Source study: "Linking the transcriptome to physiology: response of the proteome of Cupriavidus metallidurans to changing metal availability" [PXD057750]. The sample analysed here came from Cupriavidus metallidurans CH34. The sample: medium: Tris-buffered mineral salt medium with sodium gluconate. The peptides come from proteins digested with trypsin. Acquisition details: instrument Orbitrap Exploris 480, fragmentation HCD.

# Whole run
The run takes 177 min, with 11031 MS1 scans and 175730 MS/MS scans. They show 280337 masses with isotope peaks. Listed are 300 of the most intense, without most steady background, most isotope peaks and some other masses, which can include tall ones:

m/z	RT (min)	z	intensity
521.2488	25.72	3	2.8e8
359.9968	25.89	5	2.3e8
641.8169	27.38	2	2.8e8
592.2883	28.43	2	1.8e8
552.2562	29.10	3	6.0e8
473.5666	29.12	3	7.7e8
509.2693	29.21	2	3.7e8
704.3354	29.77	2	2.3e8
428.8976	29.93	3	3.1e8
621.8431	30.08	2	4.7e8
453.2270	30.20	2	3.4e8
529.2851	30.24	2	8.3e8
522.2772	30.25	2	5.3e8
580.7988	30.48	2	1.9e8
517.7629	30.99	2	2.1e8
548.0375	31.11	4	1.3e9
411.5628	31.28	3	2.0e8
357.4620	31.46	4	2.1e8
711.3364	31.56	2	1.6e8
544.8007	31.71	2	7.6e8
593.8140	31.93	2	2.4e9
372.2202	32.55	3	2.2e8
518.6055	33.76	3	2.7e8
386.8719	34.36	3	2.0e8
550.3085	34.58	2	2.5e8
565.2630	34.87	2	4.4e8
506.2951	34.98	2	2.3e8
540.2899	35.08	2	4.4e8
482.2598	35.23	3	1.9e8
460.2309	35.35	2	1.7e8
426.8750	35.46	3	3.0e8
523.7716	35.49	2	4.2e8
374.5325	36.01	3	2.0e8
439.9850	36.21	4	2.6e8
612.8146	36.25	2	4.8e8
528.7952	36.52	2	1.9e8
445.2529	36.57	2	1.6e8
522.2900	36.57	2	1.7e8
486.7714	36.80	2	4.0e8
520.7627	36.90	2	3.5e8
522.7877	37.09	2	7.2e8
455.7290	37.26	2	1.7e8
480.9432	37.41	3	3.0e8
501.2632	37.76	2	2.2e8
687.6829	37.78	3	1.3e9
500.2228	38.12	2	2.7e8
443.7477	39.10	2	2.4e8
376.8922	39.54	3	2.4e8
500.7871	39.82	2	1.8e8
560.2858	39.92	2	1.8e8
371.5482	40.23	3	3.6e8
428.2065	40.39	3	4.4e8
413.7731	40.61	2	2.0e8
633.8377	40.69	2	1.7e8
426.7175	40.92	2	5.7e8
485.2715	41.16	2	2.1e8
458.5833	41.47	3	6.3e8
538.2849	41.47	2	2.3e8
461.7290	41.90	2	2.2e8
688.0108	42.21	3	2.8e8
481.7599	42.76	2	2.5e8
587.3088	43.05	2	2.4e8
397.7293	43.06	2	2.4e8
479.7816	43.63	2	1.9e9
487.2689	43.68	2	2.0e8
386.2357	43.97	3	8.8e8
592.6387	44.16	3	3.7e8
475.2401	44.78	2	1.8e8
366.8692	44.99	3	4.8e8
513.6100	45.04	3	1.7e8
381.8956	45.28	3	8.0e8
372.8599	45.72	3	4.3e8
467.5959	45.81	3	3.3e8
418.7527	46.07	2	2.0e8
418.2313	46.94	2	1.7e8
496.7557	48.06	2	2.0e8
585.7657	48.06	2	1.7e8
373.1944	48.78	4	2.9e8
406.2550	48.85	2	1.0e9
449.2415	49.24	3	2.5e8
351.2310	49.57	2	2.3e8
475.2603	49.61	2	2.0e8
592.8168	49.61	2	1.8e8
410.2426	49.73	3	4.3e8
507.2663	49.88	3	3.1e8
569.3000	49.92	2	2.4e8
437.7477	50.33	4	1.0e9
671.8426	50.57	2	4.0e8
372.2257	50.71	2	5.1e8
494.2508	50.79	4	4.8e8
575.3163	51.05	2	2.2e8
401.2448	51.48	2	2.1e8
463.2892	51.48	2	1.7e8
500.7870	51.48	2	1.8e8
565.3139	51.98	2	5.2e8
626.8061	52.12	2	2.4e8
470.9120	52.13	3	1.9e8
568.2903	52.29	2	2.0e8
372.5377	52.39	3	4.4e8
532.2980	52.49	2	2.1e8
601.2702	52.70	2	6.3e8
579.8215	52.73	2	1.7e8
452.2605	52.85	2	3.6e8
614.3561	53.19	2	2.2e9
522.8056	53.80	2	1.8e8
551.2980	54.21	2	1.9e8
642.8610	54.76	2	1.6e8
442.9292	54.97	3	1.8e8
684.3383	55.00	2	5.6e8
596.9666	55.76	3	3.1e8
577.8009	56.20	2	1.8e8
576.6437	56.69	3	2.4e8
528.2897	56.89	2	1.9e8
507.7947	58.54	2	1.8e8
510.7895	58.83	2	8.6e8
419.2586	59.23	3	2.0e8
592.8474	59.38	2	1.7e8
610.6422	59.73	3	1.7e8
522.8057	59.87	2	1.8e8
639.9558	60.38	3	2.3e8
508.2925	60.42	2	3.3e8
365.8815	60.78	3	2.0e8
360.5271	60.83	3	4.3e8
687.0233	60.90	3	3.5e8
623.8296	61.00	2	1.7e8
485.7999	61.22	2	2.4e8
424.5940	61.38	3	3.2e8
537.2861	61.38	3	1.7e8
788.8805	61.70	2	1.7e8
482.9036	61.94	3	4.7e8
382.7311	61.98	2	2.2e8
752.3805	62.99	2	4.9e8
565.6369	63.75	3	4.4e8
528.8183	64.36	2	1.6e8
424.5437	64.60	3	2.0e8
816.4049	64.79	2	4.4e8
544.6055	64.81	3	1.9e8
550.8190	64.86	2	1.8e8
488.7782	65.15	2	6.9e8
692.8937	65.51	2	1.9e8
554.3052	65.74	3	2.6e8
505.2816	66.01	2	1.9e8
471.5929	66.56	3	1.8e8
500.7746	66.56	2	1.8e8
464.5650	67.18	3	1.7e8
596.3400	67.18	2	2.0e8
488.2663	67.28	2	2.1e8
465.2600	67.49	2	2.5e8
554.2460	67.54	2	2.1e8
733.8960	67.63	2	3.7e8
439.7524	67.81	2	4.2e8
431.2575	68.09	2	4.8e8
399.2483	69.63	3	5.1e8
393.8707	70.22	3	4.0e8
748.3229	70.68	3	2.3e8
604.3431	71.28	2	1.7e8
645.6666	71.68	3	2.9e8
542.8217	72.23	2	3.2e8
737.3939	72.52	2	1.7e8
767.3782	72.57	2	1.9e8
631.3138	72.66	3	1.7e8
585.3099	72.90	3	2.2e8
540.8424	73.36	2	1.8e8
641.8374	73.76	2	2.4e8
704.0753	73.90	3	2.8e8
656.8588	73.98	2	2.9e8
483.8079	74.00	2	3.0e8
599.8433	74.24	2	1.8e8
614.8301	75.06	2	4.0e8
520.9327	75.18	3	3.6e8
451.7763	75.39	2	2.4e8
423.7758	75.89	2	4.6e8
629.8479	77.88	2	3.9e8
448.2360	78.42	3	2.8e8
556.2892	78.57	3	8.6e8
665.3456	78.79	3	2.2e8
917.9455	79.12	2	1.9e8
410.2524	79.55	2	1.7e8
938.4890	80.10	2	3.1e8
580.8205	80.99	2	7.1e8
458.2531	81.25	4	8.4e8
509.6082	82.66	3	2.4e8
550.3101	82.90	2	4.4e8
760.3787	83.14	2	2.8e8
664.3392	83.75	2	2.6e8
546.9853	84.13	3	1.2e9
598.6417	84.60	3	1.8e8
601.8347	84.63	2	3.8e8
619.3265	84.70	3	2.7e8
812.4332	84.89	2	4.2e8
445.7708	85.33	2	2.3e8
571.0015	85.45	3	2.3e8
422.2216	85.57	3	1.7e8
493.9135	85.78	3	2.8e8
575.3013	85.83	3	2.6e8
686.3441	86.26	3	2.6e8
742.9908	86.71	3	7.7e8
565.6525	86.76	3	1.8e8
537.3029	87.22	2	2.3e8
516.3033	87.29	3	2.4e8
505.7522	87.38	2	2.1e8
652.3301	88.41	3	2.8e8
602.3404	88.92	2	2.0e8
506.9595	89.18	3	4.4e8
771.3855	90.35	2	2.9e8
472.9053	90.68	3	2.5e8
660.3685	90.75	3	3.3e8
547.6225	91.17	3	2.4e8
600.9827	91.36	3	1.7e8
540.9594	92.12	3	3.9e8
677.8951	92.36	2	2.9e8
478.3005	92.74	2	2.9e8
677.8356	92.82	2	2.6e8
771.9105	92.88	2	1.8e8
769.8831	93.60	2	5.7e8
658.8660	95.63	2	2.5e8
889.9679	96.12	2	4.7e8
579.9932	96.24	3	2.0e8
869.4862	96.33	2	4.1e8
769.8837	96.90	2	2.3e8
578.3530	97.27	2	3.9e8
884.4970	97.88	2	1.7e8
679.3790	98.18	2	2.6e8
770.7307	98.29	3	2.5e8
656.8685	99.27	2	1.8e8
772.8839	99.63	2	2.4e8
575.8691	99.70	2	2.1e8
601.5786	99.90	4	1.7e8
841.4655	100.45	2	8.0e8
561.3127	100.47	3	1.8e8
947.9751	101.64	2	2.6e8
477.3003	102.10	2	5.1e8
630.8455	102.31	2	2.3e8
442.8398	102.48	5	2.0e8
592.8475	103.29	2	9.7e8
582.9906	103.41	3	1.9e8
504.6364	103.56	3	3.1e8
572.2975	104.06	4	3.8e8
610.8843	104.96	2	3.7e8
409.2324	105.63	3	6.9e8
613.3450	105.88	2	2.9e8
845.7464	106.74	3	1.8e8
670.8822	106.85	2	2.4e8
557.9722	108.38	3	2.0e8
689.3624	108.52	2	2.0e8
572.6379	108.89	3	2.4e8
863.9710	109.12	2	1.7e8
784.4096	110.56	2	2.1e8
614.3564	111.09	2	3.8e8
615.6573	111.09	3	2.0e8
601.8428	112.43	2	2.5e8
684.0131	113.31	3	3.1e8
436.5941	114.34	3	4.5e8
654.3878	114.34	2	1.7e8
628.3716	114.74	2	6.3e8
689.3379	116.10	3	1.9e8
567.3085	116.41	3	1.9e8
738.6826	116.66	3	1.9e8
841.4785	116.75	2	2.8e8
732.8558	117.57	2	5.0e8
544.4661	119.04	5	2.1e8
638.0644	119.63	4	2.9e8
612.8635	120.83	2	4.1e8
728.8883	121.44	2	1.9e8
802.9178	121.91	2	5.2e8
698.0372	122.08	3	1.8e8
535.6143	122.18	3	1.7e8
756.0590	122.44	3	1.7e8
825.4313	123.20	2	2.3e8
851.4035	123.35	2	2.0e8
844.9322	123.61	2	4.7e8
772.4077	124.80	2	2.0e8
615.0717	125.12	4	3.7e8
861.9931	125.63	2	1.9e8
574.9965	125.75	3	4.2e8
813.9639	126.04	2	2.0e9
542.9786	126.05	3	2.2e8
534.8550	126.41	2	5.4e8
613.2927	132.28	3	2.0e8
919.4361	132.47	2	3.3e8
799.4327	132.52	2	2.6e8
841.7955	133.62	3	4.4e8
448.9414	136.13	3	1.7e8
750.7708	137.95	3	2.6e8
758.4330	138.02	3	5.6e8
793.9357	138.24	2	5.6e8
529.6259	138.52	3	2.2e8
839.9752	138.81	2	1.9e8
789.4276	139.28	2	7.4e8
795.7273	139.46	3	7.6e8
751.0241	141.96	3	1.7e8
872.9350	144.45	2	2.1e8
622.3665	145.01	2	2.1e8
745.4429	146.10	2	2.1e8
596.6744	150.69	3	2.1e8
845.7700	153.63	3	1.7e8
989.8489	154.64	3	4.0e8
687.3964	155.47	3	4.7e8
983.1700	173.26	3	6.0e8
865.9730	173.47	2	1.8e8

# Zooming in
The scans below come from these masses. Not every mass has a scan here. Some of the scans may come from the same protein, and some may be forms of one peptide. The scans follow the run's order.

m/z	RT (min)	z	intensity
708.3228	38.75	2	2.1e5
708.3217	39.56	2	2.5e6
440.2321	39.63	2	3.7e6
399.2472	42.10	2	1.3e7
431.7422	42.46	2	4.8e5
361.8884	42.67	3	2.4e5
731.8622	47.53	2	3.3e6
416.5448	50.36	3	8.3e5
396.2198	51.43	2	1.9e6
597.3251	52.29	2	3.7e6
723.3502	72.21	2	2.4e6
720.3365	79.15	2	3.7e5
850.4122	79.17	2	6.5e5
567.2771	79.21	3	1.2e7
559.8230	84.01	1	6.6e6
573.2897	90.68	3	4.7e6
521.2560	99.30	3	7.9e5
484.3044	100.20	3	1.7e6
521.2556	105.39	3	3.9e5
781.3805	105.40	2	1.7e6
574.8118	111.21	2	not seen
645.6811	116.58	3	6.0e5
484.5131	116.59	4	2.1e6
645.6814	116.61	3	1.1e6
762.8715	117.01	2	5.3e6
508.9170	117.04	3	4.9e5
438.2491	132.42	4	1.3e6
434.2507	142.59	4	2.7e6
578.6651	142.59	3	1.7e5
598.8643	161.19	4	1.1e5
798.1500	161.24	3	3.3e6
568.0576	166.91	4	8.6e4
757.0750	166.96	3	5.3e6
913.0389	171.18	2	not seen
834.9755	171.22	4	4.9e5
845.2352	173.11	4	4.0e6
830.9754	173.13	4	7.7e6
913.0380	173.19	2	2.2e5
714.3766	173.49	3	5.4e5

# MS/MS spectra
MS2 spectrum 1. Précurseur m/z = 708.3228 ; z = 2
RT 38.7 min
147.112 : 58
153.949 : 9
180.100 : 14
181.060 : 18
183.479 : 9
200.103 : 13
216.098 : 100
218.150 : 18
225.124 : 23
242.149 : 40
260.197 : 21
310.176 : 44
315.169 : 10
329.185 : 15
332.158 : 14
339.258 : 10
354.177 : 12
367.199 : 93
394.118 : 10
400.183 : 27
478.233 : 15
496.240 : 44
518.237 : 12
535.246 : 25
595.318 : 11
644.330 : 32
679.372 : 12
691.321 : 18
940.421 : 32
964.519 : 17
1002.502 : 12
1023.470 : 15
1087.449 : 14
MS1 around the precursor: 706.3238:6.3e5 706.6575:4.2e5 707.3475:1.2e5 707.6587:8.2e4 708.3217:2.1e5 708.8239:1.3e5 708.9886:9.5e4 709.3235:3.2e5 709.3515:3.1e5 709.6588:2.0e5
Matched peaks: 147.112 y1, 218.150 y2, 940.421 y8, 1087.449 y9, 216.098 b2, 329.185 b3
Putative IDs:
1) SQIM(ox)SEDDYIAK (confidence 90%)
From: DNA-directed RNA polymerase subunit beta' (rpoC, Q1LI21)

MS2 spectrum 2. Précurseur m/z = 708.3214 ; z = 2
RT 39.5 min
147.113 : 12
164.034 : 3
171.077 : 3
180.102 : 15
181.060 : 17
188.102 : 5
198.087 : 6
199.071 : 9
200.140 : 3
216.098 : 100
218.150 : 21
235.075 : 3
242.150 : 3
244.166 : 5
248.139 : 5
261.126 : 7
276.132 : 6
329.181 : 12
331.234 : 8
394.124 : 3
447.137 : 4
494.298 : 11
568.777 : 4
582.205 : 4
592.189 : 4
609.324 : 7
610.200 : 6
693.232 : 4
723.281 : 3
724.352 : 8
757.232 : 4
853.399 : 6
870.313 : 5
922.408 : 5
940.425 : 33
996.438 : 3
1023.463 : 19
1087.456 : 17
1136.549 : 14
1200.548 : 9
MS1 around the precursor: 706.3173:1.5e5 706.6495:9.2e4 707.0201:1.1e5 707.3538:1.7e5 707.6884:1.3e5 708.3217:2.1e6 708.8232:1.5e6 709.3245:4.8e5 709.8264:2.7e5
The same precursor as scan 1. Shared peaks include scan 1's b2, b3, y1, y2, y8 and y9.
Matched peaks: 147.113 y1, 218.150 y2, 331.234 y3, 494.298 y4, 609.324 y5, 724.352 y6, 853.399 y7, 940.425 y8, 1087.456 y9, 1200.548 y10, 216.098 b2, 329.181 b3, 200.140 y2-H2O, 922.408 y8-H2O, 1023.463 y9-CH4SO, 1136.549 y10-CH4SO, 198.087 b2-H2O, 199.071 b2-NH3, 188.102 a2, 235.075 M(ox)S internal, 242.150 QI internal, 261.126 IM(ox) internal, 394.124 DDY internal, 447.137 SEDD internal
Putative IDs:
1) SQIM(ox)SEDDYIAK (confidence 99%)
From: DNA-directed RNA polymerase subunit beta' (rpoC, Q1LI21)

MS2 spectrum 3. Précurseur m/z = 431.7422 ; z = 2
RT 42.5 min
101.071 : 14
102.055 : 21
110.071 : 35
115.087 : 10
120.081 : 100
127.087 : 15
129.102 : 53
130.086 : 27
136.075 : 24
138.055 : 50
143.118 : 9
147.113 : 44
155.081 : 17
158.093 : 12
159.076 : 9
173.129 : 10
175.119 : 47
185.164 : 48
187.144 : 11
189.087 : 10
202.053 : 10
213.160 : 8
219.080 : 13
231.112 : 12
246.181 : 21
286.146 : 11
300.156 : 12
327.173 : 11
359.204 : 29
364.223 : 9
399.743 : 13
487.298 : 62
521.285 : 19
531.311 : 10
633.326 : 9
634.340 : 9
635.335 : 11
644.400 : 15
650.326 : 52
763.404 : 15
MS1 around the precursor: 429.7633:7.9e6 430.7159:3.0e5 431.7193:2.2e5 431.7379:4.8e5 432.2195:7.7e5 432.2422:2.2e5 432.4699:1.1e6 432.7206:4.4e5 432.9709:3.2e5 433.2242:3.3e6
Matched peaks: 175.119 y1, 521.285 y4, 650.326 y5, 763.404 y6, 213.160 b2, 158.093 y1-NH3, 185.164 a2, 101.071 imm(Q), 102.055 imm(E), 120.081 imm(F)
Putative IDs:
1) VLEAFQR (confidence 95%)
From: DNA-directed RNA polymerase subunit beta' (rpoC, Q1LI21)

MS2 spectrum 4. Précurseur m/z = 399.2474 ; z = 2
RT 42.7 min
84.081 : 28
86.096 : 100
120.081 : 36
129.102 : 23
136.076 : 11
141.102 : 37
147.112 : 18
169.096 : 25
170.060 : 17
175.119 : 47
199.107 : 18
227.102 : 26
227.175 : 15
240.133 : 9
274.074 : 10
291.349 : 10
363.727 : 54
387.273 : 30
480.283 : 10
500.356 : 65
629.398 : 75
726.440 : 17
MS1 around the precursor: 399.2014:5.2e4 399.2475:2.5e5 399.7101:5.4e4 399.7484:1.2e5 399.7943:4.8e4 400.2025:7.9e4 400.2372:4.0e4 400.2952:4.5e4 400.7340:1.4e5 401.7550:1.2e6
Matched peaks: 175.119 y1, 387.273 y3, 500.356 y4, 629.398 y5, 726.440 y6, 363.727 y6^2, 169.096 b2, 141.102 a2, 199.107 PE-CO internal, 227.102 PE internal, 227.175 II internal, 86.096 imm(L/I)
Putative IDs:
1) APEIIVR (confidence 99%)
From: DNA-directed RNA polymerase subunit beta' (rpoC, Q1LI21)

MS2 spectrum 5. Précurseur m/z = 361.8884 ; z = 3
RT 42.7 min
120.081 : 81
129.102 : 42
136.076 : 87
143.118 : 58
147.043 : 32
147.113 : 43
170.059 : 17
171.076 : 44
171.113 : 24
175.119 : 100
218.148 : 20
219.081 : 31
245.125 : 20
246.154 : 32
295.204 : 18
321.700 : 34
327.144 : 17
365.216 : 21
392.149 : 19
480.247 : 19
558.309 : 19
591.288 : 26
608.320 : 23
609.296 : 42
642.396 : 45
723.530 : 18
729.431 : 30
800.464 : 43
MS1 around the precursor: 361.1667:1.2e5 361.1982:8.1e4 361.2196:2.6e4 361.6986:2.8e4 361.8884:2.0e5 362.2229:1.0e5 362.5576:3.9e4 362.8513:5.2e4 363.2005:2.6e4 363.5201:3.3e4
Matched peaks: 175.119 y1, 642.396 y5, 321.700 y5^2, 729.431 y6, 365.216 y6^2, 800.464 y7, 171.113 b2, 143.118 a2
Putative IDs:
1) IGLASPEKIR (confidence 99%)
From: DNA-directed RNA polymerase subunit beta' (rpoC, Q1LI21)

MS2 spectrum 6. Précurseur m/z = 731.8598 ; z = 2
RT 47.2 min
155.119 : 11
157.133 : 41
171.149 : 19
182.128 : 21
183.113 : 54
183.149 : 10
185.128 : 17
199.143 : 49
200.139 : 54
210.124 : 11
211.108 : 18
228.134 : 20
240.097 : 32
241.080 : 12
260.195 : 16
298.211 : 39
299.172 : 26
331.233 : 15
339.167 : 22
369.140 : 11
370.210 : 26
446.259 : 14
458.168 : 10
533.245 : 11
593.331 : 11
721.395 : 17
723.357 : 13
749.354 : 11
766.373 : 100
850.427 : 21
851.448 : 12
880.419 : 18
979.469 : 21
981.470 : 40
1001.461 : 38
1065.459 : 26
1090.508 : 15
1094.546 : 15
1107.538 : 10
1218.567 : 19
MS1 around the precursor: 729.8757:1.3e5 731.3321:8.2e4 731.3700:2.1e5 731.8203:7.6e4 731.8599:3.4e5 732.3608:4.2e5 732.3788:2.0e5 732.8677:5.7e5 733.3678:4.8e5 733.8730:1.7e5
Matched peaks: 260.195 y2, 331.233 y3, 446.259 y4, 593.331 y5, 721.395 y6, 850.427 y7, 979.469 y8, 1107.538 y9, 228.134 b2, 1090.508 y9-NH3, 1218.567 y10-NH3, 210.124 b2-H2O, 211.108 b2-NH3, 339.167 b3-NH3, 200.139 a2, 723.357 parent-NH3^2
Putative IDs:
1) QVQQEEQFDAIK (confidence 99%)
From: DNA-directed RNA polymerase subunit beta' (rpoC, Q1LI21)
Likely interfering peptide: ALNAITNPGTNSYK, charge 2, m/z 732.38; its peaks: 185.128 b2, 299.172 b3, 370.210 b4, 766.373 y7, 880.419 y8, 1094.546 y10

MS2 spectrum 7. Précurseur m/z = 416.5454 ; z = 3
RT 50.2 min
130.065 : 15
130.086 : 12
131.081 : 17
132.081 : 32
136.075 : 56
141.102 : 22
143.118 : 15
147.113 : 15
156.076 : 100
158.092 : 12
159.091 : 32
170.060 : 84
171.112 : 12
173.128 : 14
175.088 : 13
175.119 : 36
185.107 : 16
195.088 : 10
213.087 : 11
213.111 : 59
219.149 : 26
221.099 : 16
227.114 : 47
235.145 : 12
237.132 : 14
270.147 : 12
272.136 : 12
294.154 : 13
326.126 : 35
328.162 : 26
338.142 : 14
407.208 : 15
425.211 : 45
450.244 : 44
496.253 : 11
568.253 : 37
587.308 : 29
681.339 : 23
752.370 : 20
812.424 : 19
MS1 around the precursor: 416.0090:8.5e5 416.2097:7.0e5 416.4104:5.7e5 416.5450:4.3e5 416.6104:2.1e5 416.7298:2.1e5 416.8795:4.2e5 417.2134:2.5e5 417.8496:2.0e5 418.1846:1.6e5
Matched peaks: 156.076 y1, 227.114 y2, 328.162 y3, 425.211 y4, 213.111 y4^2, 496.253 y5, 326.126 b3, 568.253 b5, 681.339 b6, 752.370 b7, 407.208 y4-H2O, 270.147 APT internal
Putative IDs:
1) MGHIELAAPTAH (confidence 99%)
From: DNA-directed RNA polymerase subunit beta' (rpoC, Q1LI21)

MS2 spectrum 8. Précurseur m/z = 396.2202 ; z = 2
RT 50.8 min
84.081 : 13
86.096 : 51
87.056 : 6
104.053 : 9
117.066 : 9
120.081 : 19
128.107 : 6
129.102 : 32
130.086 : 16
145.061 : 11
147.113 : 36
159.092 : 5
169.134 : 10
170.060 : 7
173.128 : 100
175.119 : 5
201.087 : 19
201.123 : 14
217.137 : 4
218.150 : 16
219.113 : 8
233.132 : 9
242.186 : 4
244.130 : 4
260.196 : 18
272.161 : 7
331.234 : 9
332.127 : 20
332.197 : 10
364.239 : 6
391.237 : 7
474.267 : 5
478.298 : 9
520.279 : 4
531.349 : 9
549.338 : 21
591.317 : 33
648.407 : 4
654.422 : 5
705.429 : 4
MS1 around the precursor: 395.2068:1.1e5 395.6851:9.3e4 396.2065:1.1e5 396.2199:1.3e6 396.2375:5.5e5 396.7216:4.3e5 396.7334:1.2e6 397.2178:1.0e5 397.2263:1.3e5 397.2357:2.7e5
Matched peaks: 147.113 y1, 260.196 y2, 391.237 y3, 520.279 y4, 591.317 y5, 201.123 b2, 272.161 b3, 129.102 y1-H2O, 130.086 y1-NH3, 242.186 y2-H2O, 173.128 a2, 201.087 AE internal, 332.127 AEM internal, 84.081 imm(K-NH3), 86.096 imm(L/I), 104.053 imm(M)
Putative IDs:
1) SLAEMIK (confidence 99%)
From: DNA-directed RNA polymerase subunit beta' (rpoC, Q1LI21)

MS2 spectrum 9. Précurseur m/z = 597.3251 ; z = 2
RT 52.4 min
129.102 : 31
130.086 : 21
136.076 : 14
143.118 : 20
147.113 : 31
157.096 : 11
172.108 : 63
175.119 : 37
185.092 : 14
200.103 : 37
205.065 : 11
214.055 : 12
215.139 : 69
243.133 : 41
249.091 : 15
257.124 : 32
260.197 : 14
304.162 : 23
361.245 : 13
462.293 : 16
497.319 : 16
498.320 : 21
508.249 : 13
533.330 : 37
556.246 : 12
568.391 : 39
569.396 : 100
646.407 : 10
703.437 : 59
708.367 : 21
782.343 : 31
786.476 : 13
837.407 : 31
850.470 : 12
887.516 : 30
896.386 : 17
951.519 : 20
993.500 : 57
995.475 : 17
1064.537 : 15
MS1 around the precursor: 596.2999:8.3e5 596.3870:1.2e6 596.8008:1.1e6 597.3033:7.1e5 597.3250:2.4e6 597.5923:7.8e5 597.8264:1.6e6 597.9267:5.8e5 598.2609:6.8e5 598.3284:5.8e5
Matched peaks: 147.113 y1, 260.197 y2, 361.245 y3, 462.293 y4, 533.330 y5, 703.437 y7, 850.470 y8, 951.519 y9, 243.133 b2, 129.102 y1-H2O, 130.086 y1-NH3, 786.476 y8-CH4SO, 887.516 y9-CH4SO, 215.139 a2
Putative IDs:
1) LETM(ox)GIATTIK (confidence 99%)
From: DNA-directed RNA polymerase subunit beta' (rpoC, Q1LI21)

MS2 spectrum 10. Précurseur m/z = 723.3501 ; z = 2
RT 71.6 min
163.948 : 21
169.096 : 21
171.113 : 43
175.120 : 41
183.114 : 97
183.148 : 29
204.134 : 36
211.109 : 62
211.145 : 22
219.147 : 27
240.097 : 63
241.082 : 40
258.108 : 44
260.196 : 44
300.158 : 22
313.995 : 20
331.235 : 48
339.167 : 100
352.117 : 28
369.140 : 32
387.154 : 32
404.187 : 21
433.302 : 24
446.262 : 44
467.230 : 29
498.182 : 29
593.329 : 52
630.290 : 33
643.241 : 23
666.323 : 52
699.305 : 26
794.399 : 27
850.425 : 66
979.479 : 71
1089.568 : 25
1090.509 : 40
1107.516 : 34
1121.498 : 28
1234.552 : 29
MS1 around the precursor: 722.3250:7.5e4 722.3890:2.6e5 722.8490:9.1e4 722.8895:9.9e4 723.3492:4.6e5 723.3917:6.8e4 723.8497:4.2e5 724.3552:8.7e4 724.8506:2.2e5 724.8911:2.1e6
Compared with scan 6, the neutral mass is about 17.02 Da lighter. The peaks in common include that scan's y2, y3, y4, y5, y7, y8 and y9. Moved by the same mass: that scan's b2 to 211.109.
Matched peaks: 260.196 y2, 331.235 y3, 446.262 y4, 593.329 y5, 850.425 y7, 979.479 y8, 1107.516 y9, 211.109 b2, 339.167 b3, 467.230 b4, 1090.509 y9-NH3, 183.114 a2, 240.097 QE-H2O internal, 258.108 QE internal, 300.158 DAI internal, 369.140 QEE-H2O internal, 387.154 QEE internal
Putative IDs:
1) (pyro)-QVQQEEQFDAIK (confidence 99%)
From: DNA-directed RNA polymerase subunit beta' (rpoC, Q1LI21)

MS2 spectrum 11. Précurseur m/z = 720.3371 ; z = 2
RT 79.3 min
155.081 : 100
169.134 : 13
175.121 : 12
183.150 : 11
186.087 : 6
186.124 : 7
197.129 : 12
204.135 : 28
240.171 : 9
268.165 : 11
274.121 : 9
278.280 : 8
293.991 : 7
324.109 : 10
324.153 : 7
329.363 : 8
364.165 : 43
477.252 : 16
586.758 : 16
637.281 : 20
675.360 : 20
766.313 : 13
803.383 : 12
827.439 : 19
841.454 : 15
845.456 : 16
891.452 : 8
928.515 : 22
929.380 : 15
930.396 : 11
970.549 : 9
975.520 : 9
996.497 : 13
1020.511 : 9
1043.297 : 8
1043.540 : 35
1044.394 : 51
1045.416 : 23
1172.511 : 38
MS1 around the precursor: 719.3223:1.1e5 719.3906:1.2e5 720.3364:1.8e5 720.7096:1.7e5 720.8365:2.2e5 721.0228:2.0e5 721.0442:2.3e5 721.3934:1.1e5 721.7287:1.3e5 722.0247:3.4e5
Matched peaks: 204.135 y2, 364.165 y3, 477.252 y4, 637.281 y5, 766.313 y6, 929.380 y7, 1044.394 y8, 1172.511 y9, 586.758 y9^2, 155.081 b2, 268.165 b3, 803.383 b7, 186.124 y2-H2O, 240.171 a3, 274.121 C(cam)L internal
Putative IDs:
1) GPIKDYEC(cam)LC(cam)GK (confidence 99%)
From: DNA-directed RNA polymerase subunit beta' (rpoC, Q1LI21)

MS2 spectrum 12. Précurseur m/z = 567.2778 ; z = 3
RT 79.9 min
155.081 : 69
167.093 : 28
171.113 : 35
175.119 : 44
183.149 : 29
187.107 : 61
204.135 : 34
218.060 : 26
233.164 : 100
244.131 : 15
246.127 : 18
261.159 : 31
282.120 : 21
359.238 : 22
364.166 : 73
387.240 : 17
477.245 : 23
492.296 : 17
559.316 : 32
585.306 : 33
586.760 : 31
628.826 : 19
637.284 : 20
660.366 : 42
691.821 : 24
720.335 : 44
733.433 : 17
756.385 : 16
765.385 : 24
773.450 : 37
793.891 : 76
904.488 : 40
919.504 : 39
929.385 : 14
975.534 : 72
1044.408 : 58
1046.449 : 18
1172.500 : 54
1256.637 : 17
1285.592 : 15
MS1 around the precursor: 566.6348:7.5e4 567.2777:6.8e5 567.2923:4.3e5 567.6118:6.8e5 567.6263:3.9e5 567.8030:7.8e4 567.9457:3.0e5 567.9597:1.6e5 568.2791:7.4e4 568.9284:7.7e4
Against scan 11, this peptide measures about 260.15 Da heavier. Recurring here: scan 11's y2, y3, y4, y5, y7, y8, y9 and y9^2.
Matched peaks: 204.135 y2, 364.166 y3, 477.245 y4, 637.284 y5, 929.385 y7, 1044.408 y8, 1172.500 y9, 586.760 y9^2, 1285.592 y10, 691.821 y11^2, 720.335 y12^2, 261.159 b2, 187.107 y2-NH3, 233.164 a2, 155.081 GP internal, 218.060 C(cam)G internal
Putative IDs:
1) IFGPIKDYEC(cam)LC(cam)GK (confidence 99%)
From: DNA-directed RNA polymerase subunit beta' (rpoC, Q1LI21)

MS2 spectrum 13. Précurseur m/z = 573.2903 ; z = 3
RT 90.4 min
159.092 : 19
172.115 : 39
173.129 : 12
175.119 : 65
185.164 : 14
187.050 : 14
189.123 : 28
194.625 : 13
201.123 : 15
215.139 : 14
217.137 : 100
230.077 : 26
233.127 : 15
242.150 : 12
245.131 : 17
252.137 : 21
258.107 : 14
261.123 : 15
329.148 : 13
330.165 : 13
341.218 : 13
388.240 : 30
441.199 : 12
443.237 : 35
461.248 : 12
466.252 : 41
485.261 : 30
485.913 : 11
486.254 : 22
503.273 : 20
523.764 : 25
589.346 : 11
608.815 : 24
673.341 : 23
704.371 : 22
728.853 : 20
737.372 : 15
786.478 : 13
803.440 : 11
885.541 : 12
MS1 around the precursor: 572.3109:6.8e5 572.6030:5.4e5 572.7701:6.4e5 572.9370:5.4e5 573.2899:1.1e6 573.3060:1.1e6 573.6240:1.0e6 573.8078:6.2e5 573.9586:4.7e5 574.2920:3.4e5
Matched peaks: 175.119 y1, 388.240 y3, 194.625 y3^2, 503.273 y4, 252.137 y4^2, 466.252 y8^2, 523.764 y9^2, 608.815 y11^2, 673.341 y12^2, 737.372 y13^2, 245.131 b2, 485.261 y4-H2O, 728.853 y13-NH3^2, 217.137 a2, 173.129 SL-CO internal, 201.123 SL internal, 242.150 LQ internal, 258.107 QE internal, 329.148 QEA internal
Putative IDs:
1) MLQEAVDSLLDN(deam)GRR (confidence 99%)
From: DNA-directed RNA polymerase subunit beta' (rpoC, Q1LI21)

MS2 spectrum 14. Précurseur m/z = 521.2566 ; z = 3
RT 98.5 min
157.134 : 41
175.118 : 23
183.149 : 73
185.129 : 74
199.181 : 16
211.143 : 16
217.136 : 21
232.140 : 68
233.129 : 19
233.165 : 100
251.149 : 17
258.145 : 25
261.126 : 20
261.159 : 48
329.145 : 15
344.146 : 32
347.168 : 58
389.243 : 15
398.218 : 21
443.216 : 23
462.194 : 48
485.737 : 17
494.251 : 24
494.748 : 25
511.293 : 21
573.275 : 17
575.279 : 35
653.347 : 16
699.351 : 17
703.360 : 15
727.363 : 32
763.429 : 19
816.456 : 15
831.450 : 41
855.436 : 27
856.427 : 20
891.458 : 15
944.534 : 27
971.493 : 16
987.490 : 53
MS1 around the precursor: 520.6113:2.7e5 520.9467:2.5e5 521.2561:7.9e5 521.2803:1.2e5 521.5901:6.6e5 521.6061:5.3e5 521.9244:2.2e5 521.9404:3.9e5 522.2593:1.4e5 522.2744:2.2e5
Against scan 13, the neutral mass is about 156.10 Da lighter. Shared peaks include that scan's y1. Shifted by that mass: scan 13's y3 to 232.140 (y2 here), y4 to 347.168 (y3 here).
Matched peaks: 175.118 y1, 232.140 y2, 347.168 y3, 462.194 y4, 575.279 y5, 573.275 b5, 987.490 b9, 971.493 y9-H2O, 217.136 a2, 329.145 QEA internal, 344.146 LDN(deam) internal
Putative IDs:
1) MLQEAVDSLLDN(deam)GR (confidence 85%)
From: DNA-directed RNA polymerase subunit beta' (rpoC, Q1LI21)

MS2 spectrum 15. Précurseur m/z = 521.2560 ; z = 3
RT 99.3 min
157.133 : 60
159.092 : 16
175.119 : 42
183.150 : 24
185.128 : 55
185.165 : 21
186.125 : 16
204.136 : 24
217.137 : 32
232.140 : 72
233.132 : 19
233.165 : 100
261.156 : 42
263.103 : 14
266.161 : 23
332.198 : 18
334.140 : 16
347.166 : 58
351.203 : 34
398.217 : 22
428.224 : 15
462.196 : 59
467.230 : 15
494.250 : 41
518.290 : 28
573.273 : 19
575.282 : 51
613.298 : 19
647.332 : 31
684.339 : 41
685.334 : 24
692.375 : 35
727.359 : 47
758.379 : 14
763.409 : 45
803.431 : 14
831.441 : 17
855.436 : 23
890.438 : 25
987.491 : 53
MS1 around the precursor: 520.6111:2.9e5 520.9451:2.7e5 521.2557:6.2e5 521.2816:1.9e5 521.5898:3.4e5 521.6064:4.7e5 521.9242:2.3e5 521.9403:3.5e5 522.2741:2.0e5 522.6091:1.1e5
The same precursor as scan 14. Shared peaks include scan 14's b5, b9, y1, y2, y3, y4 and y5.
Matched peaks: 175.119 y1, 232.140 y2, 347.166 y3, 462.196 y4, 575.282 y5, 890.438 y8, 573.273 b5, 987.491 b9, 758.379 y7-NH3, 217.137 a2
Putative IDs:
1) MLQEAVDSLLDN(deam)GR (confidence 99%)
From: DNA-directed RNA polymerase subunit beta' (rpoC, Q1LI21)

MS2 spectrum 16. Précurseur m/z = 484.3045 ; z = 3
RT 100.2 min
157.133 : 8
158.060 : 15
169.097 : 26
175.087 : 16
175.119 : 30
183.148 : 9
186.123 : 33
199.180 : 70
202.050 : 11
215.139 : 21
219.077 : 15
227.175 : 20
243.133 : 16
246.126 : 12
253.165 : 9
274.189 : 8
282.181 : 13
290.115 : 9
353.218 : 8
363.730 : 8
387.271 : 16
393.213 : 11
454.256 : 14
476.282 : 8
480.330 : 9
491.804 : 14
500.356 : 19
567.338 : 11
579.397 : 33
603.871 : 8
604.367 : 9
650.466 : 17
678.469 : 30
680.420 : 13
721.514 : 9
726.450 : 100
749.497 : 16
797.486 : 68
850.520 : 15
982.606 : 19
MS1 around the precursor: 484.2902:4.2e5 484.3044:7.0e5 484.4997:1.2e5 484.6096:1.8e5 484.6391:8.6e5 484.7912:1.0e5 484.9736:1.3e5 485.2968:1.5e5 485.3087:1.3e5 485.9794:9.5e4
Against scan 4, this peptide measures about 653.41 Da heavier. Recurring here: scan 4's y1, y3, y4, y6 and y6^2.
Matched peaks: 175.119 y1, 274.189 y2, 387.271 y3, 500.356 y4, 726.450 y6, 363.730 y6^2, 797.486 y7, 982.606 y8, 491.804 y8^2, 227.175 b2, 476.282 b8^2, 603.871 y10-H2O^2, 199.180 a2, 169.097 AP internal, 215.139 LE-CO internal, 243.133 LE internal, 604.367 y10-H2O^2+i
Putative IDs:
1) LLELK(cam)APEIIVR (confidence 90%)
From: DNA-directed RNA polymerase subunit beta' (rpoC, Q1LI21)

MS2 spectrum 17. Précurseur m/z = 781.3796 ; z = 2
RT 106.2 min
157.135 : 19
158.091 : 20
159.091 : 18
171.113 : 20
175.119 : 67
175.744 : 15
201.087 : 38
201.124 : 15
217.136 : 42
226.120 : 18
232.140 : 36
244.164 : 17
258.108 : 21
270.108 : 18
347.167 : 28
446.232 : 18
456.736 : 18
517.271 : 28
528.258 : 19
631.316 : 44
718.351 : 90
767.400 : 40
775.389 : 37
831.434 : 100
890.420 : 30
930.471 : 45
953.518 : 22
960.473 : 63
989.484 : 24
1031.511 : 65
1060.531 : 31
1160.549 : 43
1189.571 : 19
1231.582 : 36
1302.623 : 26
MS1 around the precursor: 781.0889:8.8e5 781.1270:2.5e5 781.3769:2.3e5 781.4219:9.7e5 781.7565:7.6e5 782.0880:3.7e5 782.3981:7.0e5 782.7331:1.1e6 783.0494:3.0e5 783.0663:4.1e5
The same neutral mass as scan 15, in a different charge state, but 7 min later. The peaks in common include scan 15's y1, y2, y3 and y8.
Matched peaks: 175.119 y1, 232.140 y2, 347.167 y3, 775.389 y7, 890.420 y8, 989.484 y9, 1060.531 y10, 1189.571 y11, 158.091 y1-NH3, 217.136 a2
Putative IDs:
1) MLQEAVDSLLDN(deam)GR (confidence 99%)
From: DNA-directed RNA polymerase subunit beta' (rpoC, Q1LI21)

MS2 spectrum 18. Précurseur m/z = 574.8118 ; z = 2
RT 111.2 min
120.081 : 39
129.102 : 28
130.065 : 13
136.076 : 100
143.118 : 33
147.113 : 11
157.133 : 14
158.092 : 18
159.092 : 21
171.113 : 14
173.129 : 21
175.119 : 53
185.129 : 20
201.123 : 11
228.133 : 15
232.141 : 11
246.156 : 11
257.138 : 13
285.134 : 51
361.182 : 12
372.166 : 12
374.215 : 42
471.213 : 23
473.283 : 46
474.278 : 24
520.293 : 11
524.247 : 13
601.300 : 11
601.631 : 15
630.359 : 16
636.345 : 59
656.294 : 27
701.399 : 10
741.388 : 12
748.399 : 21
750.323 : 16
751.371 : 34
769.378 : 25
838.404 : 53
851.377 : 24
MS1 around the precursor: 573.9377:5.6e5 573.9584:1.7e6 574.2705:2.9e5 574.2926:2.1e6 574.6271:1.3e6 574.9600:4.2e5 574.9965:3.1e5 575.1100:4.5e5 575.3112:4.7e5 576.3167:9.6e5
Matched peaks: 175.119 y1, 520.293 y4, 748.399 y6, 171.113 b2, 158.092 y1-NH3, 143.118 a2
Putative IDs:
1) LGMVLDMTLR (confidence 90%)
From: DNA-directed RNA polymerase subunit beta' (rpoC, Q1LI21)
Likely interfering peptide: FHWQGLLSDYVQAR, charge 3, m/z 573.96; its peaks: 246.156 y2, 285.134 b2, 374.215 y3, 471.213 b3, 473.283 y4, 636.345 y5, 656.294 b5, 751.371 y6, 769.378 b6, 838.404 y7

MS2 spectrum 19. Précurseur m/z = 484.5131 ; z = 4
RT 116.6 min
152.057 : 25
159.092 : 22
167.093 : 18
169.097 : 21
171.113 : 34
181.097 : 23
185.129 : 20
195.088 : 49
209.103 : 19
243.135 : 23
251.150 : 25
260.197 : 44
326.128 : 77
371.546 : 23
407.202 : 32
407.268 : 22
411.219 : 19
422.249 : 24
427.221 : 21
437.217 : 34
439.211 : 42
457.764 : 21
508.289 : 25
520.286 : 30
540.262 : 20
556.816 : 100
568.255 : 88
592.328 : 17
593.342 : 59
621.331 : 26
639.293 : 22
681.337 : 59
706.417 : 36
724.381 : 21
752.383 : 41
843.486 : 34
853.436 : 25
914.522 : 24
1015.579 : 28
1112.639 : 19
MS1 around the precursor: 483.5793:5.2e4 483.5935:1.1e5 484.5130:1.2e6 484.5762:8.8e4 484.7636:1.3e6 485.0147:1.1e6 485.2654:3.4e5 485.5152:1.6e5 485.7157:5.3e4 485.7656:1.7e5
Compared with scan 7, this peptide measures about 687.41 Da heavier. Shared peaks include scan 7's b3, b5, b6 and b7. Moved by the same mass, divided by the ion's charge: that scan's y1 to 843.486 (y6 here), y2 to 914.522 (y7 here), y3 to 1015.579 (y8 here), y4 to 1112.639 (y9 here), y4^2 to 556.816 (y9^2 here).
Matched peaks: 260.197 y2, 407.268 y3, 593.342 y4, 706.417 y5, 843.486 y6, 422.249 y6^2, 914.522 y7, 457.764 y7^2, 1015.579 y8, 508.289 y8^2, 1112.639 y9, 556.816 y9^2, 371.546 y9^3, 592.328 y10^2, 326.128 b3, 439.211 b4, 568.255 b5, 681.337 b6, 752.383 b7, 411.219 a4, 540.262 a5, 724.381 a7, 167.093 GH-CO internal, 169.097 AP internal, 185.129 LA internal, 195.088 GH internal, 209.103 AH internal, 243.135 IE internal, 251.150 HI internal, 407.202 PTAH internal, 437.217 GHIE internal, 520.286 PTAHI internal, 159.092 imm(W)
Putative IDs:
1) MGHIELAAPTAHIWFLK (confidence 99%)
From: DNA-directed RNA polymerase subunit beta' (rpoC, Q1LI21)

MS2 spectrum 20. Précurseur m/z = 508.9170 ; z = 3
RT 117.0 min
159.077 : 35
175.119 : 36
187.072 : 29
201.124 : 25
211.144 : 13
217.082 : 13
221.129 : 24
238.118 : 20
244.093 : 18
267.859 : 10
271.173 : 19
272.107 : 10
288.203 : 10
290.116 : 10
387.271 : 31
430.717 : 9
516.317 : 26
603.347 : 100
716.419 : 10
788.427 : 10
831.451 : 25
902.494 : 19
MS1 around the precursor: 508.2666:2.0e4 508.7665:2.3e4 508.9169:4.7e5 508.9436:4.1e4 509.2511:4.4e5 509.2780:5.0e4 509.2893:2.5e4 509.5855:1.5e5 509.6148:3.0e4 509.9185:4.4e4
Matched peaks: 175.119 y1, 288.203 y2, 387.271 y3, 516.317 y4, 603.347 y5, 831.451 y7, 902.494 y8, 187.072 b2, 244.093 b3, 271.173 y2-NH3, 159.077 a2, 201.124 IS internal, 217.082 SE internal, 272.107 GMT-H2O internal, 290.116 GMT internal
Putative IDs:
1) GEGMTFADISEVIR (confidence 99%)
From: DNA-directed RNA polymerase subunit beta' (rpoC, Q1LI21)

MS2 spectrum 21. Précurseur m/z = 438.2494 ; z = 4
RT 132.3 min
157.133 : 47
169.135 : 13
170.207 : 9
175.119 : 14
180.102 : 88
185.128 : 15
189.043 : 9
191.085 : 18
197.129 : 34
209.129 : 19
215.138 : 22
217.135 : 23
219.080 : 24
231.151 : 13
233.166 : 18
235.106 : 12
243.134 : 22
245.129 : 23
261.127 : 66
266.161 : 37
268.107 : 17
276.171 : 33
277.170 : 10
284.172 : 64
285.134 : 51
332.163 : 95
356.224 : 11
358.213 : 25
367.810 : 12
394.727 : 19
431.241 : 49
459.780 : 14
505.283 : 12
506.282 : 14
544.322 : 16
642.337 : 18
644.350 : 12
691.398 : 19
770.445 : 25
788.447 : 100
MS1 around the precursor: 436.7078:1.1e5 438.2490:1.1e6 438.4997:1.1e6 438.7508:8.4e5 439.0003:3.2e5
Matched peaks: 284.172 y2, 431.241 y3, 544.322 y4, 691.398 y5, 788.447 y6, 394.727 y6^2, 261.127 b2, 332.163 b3, 266.161 y2-H2O, 197.129 b2-CH4SO, 770.445 b7-CH4SO, 358.213 PFI internal, 505.283 PFIF internal, 642.337 PFIFH internal
Putative IDs:
1) LM(ox)ALELFKPFIFHK (confidence 99%)
From: DNA-directed RNA polymerase subunit beta' (rpoC, Q1LI21)

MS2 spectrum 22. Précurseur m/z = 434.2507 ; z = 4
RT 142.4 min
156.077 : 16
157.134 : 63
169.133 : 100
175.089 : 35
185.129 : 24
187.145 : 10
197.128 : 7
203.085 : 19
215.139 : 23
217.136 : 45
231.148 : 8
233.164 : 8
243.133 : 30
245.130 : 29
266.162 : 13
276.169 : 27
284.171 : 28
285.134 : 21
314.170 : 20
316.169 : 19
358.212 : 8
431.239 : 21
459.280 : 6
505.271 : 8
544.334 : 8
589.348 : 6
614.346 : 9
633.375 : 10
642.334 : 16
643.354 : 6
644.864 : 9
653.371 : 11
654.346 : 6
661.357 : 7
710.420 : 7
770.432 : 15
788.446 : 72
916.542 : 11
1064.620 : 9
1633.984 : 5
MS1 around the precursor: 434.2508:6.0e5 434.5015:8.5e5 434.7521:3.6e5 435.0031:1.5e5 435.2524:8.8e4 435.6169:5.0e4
Relative to scan 21, this peptide measures about 15.99 Da lighter. The peaks in common include scan 21's y2, y3 and y6. Moved by the same mass: that scan's b2 to 245.130, b3 to 316.169.
Matched peaks: 284.171 y2, 431.239 y3, 788.446 y6, 916.542 y7, 653.371 y10^2, 245.130 b2, 316.169 b3, 266.162 y2-H2O, 644.864 y10-NH3^2, 217.136 a2, 314.170 ALE internal, 358.212 PFI internal
Putative IDs:
1) LMALELFKPFIFHK (confidence 99%)
From: DNA-directed RNA polymerase subunit beta' (rpoC, Q1LI21)

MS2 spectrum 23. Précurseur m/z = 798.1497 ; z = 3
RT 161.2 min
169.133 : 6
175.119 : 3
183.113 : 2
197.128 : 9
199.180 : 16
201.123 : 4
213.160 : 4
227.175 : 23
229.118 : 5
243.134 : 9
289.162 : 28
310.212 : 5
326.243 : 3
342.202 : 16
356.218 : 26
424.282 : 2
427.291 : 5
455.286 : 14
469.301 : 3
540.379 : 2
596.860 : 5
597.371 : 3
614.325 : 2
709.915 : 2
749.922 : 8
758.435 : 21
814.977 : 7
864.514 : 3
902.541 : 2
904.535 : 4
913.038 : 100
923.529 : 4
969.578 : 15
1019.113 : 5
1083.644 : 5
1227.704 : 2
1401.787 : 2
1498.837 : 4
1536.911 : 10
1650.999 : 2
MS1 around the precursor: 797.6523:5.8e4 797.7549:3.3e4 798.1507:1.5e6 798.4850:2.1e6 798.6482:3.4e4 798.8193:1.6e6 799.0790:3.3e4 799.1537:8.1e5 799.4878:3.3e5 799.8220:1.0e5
Matched peaks: 175.119 y1, 289.162 y3, 614.325 y6, 923.529 y9, 596.860 y11^2, 709.915 y13^2, 758.435 y14^2, 814.977 y15^2, 864.514 y16^2, 913.038 y17^2, 969.578 y18^2, 1019.113 y19^2, 1083.644 y20^2, 227.175 b2, 356.218 b3, 455.286 b4, 1401.787 y13-NH3, 1498.837 y14-NH3, 749.922 y14-NH3^2, 199.180 a2, 427.291 a4, 169.133 PV-CO internal, 197.128 PV internal, 201.123 EV-CO internal, 213.160 VL internal, 229.118 EV internal, 243.134 LE internal, 310.212 VLP internal, 342.202 LEV internal
Putative IDs:
1) ILEVLPVLPPELRPLVPLDGGR (confidence 99%)
From: DNA-directed RNA polymerase subunit beta' (rpoC, Q1LI21)

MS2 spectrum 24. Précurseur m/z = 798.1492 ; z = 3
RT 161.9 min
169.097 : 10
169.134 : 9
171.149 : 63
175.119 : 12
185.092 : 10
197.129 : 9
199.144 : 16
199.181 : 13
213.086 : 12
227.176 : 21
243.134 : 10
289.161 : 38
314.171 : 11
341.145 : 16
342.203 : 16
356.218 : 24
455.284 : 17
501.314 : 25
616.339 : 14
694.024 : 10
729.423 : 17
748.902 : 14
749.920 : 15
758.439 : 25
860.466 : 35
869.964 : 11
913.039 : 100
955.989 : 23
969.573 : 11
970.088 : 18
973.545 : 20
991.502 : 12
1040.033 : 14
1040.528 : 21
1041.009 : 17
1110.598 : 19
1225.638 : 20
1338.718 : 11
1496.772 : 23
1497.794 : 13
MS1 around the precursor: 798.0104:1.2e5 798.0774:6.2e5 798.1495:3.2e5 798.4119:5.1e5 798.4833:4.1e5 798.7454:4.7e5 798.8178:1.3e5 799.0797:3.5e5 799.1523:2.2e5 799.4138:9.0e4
The same precursor as scan 23. Recurring here: that scan's b2, b3, b4, y1, y3, y14^2, y17^2 and y18^2.
Matched peaks: 175.119 y1, 289.161 y3, 758.439 y14^2, 913.039 y17^2, 969.573 y18^2, 227.176 b2, 356.218 b3, 455.284 b4, 749.920 y14-NH3^2, 199.181 a2, 342.203 LEV internal
Putative IDs:
1) ILEVLPVLPPELRPLVPLDGGR (confidence 90%)
From: DNA-directed RNA polymerase subunit beta' (rpoC, Q1LI21)

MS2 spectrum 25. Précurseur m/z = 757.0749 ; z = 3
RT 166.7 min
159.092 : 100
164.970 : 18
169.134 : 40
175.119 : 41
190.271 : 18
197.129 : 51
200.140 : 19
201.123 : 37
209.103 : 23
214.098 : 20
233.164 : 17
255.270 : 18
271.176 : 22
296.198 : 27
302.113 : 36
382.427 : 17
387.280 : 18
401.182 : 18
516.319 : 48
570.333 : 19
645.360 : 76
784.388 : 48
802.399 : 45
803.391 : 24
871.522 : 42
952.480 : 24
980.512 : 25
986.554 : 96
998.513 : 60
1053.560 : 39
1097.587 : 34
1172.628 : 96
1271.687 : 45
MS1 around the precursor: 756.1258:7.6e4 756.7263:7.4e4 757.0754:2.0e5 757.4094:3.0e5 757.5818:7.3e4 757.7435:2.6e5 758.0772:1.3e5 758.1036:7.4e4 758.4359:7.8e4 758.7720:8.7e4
Matched peaks: 175.119 y1, 516.319 y4, 645.360 y5, 871.522 y7, 986.554 y8, 1172.628 y9, 1271.687 y10, 802.399 b7, 998.513 b9, 1097.587 b10, 271.176 y2-NH3, 784.388 b7-H2O, 980.512 b9-H2O, 169.134 PV-CO internal, 197.129 PV internal, 296.198 PVV internal, 302.113 WD internal, 401.182 VWD internal, 159.092 imm(W)
Putative IDs:
1) KEVESQTPVVWDILEEVIR (confidence 90%)
From: DNA-directed RNA polymerase subunit beta' (rpoC, Q1LI21)

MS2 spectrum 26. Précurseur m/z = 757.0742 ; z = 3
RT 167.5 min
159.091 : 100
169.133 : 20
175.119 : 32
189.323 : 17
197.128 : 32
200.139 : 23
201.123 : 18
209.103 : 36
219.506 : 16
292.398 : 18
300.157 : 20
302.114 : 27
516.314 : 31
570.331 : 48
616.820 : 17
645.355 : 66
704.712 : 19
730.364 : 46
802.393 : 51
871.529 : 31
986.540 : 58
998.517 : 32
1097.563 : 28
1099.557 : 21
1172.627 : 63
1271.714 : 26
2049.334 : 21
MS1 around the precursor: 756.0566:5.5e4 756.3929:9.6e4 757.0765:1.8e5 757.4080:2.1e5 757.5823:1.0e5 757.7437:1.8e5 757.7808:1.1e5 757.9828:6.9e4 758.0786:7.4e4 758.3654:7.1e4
The same precursor as scan 25. The peaks in common include that scan's b9, y1, y4, y5, y7, y8, y9 and y10.
Matched peaks: 175.119 y1, 516.314 y4, 645.355 y5, 871.529 y7, 986.540 y8, 1172.627 y9, 1271.714 y10, 802.393 b7, 998.517 b9, 169.133 PV-CO internal, 197.128 PV internal, 302.114 WD internal, 159.091 imm(W)
Putative IDs:
1) KEVESQTPVVWDILEEVIR (confidence 90%)
From: DNA-directed RNA polymerase subunit beta' (rpoC, Q1LI21)

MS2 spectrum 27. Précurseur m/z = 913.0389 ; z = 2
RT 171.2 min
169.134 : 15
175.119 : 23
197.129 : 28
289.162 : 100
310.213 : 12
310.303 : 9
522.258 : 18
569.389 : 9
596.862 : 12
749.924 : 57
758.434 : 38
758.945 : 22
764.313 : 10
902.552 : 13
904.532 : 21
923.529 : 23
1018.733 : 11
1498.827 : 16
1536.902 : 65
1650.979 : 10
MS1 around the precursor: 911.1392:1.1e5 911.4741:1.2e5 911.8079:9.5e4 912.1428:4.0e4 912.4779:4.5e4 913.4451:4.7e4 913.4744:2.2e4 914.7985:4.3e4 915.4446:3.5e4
Relative to scan 24, this peptide measures about 567.36 Da lighter. The peaks in common include that scan's y1, y3 and y14^2.
Matched peaks: 175.119 y1, 289.162 y3, 923.529 y9, 596.862 y11^2, 758.434 y14^2, 197.129 b2, 310.213 b3, 902.552 b8, 1536.902 b14, 1650.979 b16, 1498.827 y14-NH3, 749.924 y14-NH3^2, 169.134 a2, 904.532 parent-NH3^2
Putative IDs:
1) PVLPPELRPLVPLDGGR (confidence 90%)
From: DNA-directed RNA polymerase subunit beta' (rpoC, Q1LI21)

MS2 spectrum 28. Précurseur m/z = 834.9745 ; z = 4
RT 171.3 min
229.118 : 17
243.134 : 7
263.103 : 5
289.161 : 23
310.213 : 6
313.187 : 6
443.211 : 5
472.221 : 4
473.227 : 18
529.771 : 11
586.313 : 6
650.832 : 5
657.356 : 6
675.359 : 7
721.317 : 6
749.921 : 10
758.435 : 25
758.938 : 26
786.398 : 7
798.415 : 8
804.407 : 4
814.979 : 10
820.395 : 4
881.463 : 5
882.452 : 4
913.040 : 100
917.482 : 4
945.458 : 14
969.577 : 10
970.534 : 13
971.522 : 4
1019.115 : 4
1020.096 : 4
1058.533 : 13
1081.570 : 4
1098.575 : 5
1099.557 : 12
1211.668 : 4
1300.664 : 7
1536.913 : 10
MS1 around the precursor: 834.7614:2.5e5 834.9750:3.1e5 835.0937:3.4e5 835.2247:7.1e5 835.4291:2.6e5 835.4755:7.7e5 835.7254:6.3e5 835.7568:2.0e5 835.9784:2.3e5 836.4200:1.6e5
Relative to scan 23, the neutral mass is about 944.44 Da heavier. Recurring here: that scan's y3, y14^2, y15^2, y17^2, y18^2 and y19^2. Moved by the same mass: scan 23's b3 to 1300.664 (b11 here).
Matched peaks: 289.161 y3, 758.435 y14^2, 814.979 y15^2, 913.040 y17^2, 969.577 y18^2, 1019.115 y19^2, 798.415 b7, 945.458 b8, 473.227 b8^2, 1058.533 b9, 529.771 b9^2, 586.313 b10^2, 1300.664 b11, 650.832 b11^2, 749.921 y14-NH3^2, 229.118 EV internal, 243.134 LE internal, 310.213 VLP internal, 758.938 y14^2+i
Putative IDs:
1) SGIKPEWM(ox)ILEVLPVLPPELRPLVPLDGGR (confidence 90%)
From: DNA-directed RNA polymerase subunit beta' (rpoC, Q1LI21)

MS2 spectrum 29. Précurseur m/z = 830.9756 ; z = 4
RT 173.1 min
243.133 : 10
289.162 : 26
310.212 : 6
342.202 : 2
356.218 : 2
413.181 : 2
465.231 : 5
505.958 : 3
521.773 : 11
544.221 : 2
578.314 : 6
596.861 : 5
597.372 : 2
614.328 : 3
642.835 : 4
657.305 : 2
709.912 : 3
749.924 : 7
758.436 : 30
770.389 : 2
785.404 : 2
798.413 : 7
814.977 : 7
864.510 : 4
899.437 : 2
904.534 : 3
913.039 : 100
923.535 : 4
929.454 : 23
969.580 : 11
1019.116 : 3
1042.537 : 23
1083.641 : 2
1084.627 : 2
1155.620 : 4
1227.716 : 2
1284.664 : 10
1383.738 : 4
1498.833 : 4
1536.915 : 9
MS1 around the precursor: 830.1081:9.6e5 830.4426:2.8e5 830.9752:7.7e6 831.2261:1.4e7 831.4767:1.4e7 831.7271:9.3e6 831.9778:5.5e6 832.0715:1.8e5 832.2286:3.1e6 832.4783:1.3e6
Compared with scan 28, the neutral mass is about 16.00 Da lighter. The peaks in common include scan 28's b7, y3, y14^2, y15^2, y17^2, y18^2 and y19^2. Moved by the same mass, divided by the ion's charge: scan 28's b8 to 929.454, b8^2 to 465.231, b9 to 1042.537, b9^2 to 521.773, b10^2 to 578.314.
Matched peaks: 289.162 y3, 614.328 y6, 923.535 y9, 596.861 y11^2, 709.912 y13^2, 758.436 y14^2, 505.958 y14^3, 814.977 y15^2, 864.510 y16^2, 913.039 y17^2, 969.580 y18^2, 1019.116 y19^2, 1083.641 y20^2, 798.413 b7, 929.454 b8, 465.231 b8^2, 1042.537 b9, 521.773 b9^2, 1155.620 b10, 578.314 b10^2, 1284.664 b11, 642.835 b11^2, 1383.738 b12, 1498.833 y14-NH3, 749.924 y14-NH3^2, 243.133 LE internal, 310.212 VLP internal, 342.202 LEV internal, 356.218 ILE internal, 413.181 PEW internal, 544.221 PEWM internal, 657.305 PEWMI internal, 770.389 PEWMIL internal
Putative IDs:
1) SGIKPEWMILEVLPVLPPELRPLVPLDGGR (confidence 99%)
From: DNA-directed RNA polymerase subunit beta' (rpoC, Q1LI21)

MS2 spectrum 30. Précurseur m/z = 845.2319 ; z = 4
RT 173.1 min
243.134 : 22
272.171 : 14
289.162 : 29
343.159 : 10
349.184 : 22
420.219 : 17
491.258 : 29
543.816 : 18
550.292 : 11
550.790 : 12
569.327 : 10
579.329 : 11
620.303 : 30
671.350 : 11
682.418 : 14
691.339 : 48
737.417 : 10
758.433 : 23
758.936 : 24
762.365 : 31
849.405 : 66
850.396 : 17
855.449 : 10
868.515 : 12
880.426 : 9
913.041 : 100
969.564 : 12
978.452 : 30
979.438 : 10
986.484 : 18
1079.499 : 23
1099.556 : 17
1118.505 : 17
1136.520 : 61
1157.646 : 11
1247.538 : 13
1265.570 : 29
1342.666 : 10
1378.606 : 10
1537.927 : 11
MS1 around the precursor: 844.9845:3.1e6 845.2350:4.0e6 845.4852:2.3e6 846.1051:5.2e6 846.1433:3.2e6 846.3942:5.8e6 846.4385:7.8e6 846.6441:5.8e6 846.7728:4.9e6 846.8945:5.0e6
Matched peaks: 289.162 y3, 758.433 y14^2, 913.041 y17^2, 969.564 y18^2, 855.449 b7, 986.484 b8, 1099.556 b9, 550.292 b9^2, 671.350 b11^2, 550.790 b9^2+i, 758.936 y14^2+i
Putative IDs:
1) SGIK(cam)PEWMILEVLPVLPPELRPLVPLDGGR (confidence 35%)
From: DNA-directed RNA polymerase subunit beta' (rpoC, Q1LI21), if the peptide is right

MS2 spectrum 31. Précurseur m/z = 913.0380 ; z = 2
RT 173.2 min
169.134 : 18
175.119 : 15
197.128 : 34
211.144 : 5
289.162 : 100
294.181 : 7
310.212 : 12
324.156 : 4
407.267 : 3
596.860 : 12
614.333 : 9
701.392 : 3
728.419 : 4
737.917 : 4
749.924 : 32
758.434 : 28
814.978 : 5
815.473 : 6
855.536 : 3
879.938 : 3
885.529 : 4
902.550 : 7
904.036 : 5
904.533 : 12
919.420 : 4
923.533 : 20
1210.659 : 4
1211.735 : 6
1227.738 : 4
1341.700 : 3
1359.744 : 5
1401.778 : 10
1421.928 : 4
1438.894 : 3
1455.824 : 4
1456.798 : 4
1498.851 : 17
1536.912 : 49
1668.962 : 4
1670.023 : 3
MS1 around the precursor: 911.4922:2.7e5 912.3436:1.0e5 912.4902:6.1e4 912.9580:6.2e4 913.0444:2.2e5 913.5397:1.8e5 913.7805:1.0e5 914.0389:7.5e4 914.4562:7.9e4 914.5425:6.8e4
Same precursor as scan 27, but 2 min later. The peaks in common include scan 27's b3, b8, b14, y1, y3, y9, y11^2 and y14^2.
Matched peaks: 175.119 y1, 289.162 y3, 614.333 y6, 923.533 y9, 596.860 y11^2, 758.434 y14^2, 814.978 y15^2, 197.128 b2, 310.212 b3, 407.267 b4, 902.550 b8, 1211.735 b11, 1536.912 b14, 1401.778 y13-NH3, 701.392 y13-NH3^2, 1498.851 y14-NH3, 749.924 y14-NH3^2, 885.529 b8-NH3, 169.134 a2, 904.036 parent-H2O^2, 904.533 parent-NH3^2, 211.144 LP internal, 324.156 PPE internal, 815.473 y15^2+i
Putative IDs:
1) PVLPPELRPLVPLDGGR (confidence 99%)
From: DNA-directed RNA polymerase subunit beta' (rpoC, Q1LI21)

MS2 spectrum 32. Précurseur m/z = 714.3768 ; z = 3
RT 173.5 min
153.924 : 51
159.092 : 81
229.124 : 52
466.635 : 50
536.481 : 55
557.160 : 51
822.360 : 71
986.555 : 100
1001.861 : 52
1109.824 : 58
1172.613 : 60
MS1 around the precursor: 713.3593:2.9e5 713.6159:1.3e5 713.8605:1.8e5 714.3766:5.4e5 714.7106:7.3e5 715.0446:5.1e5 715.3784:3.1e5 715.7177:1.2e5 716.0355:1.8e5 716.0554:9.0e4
Matched peaks: 986.555 y8, 1172.613 y9, 159.092 imm(W)
Putative IDs:
1) EVESQTPVVWDILEEVIR (confidence 60%)
From: DNA-directed RNA polymerase subunit beta' (rpoC, Q1LI21), if the peptide is right

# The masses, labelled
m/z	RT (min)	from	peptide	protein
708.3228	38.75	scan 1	SQIM(ox)SEDDYIAK	rpoC
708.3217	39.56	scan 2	SQIM(ox)SEDDYIAK	rpoC
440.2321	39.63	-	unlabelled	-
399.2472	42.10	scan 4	APEIIVR	rpoC
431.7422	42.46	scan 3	VLEAFQR	rpoC
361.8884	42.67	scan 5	IGLASPEKIR	rpoC
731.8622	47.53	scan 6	QVQQEEQFDAIK	rpoC
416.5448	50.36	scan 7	MGHIELAAPTAH	rpoC
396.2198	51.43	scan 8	SLAEMIK	rpoC
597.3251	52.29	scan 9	LETM(ox)GIATTIK	rpoC
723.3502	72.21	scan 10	(pyro)-QVQQEEQFDAIK	rpoC
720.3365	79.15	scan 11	GPIKDYEC(cam)LC(cam)GK	rpoC
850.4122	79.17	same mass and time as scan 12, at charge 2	IFGPIKDYEC(cam)LC(cam)GK	rpoC
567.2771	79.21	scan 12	IFGPIKDYEC(cam)LC(cam)GK	rpoC
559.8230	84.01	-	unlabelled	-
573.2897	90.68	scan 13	MLQEAVDSLLDN(deam)GRR	rpoC
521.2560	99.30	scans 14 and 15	MLQEAVDSLLDN(deam)GR	rpoC
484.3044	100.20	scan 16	LLELK(cam)APEIIVR	rpoC
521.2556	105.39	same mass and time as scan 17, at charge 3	MLQEAVDSLLDN(deam)GR	rpoC
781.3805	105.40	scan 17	MLQEAVDSLLDN(deam)GR	rpoC
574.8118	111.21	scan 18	LGMVLDMTLR	rpoC
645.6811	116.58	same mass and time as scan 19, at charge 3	MGHIELAAPTAHIWFLK	rpoC
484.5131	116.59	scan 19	MGHIELAAPTAHIWFLK	rpoC
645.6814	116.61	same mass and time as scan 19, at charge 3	MGHIELAAPTAHIWFLK	rpoC
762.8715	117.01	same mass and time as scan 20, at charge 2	GEGMTFADISEVIR	rpoC
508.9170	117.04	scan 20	GEGMTFADISEVIR	rpoC
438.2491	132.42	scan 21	LM(ox)ALELFKPFIFHK	rpoC
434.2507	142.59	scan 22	LMALELFKPFIFHK	rpoC
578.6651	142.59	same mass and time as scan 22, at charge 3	LMALELFKPFIFHK	rpoC
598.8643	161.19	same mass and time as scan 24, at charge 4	ILEVLPVLPPELRPLVPLDGGR	rpoC
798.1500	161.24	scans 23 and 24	ILEVLPVLPPELRPLVPLDGGR	rpoC
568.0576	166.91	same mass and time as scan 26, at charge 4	KEVESQTPVVWDILEEVIR	rpoC
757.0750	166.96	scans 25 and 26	KEVESQTPVVWDILEEVIR	rpoC
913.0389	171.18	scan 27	PVLPPELRPLVPLDGGR	rpoC
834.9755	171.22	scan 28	SGIKPEWM(ox)ILEVLPVLPPELRPLVPLDGGR	rpoC
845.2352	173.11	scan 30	SGIK(cam)PEWMILEVLPVLPPELRPLVPLDGGR (only a guess)	rpoC, if the peptide is right
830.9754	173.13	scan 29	SGIKPEWMILEVLPVLPPELRPLVPLDGGR	rpoC
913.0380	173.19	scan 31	PVLPPELRPLVPLDGGR	rpoC
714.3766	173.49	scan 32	EVESQTPVVWDILEEVIR (uncertain)	rpoC, if the peptide is right

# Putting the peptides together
- Scans 1, 2, 3, 4, 5, 6, 7, 8, 9, 10, 11, 12, 13, 14, 15, 16, 17, 18, 19, 20, 21, 22, 23, 24, 25, 26, 27, 28, 29 and 31: 21 peptides of DNA-directed RNA polymerase subunit beta' (rpoC, Q1LI21). These scans cover residues 10-31, 61-74, 102-118, 124-133, 157-168, 224-260, 283-294, 299-313, 327-333, 372-396, 400-418 and 523-536 of its 1413 residues. Scans 30 and 32 may belong here too.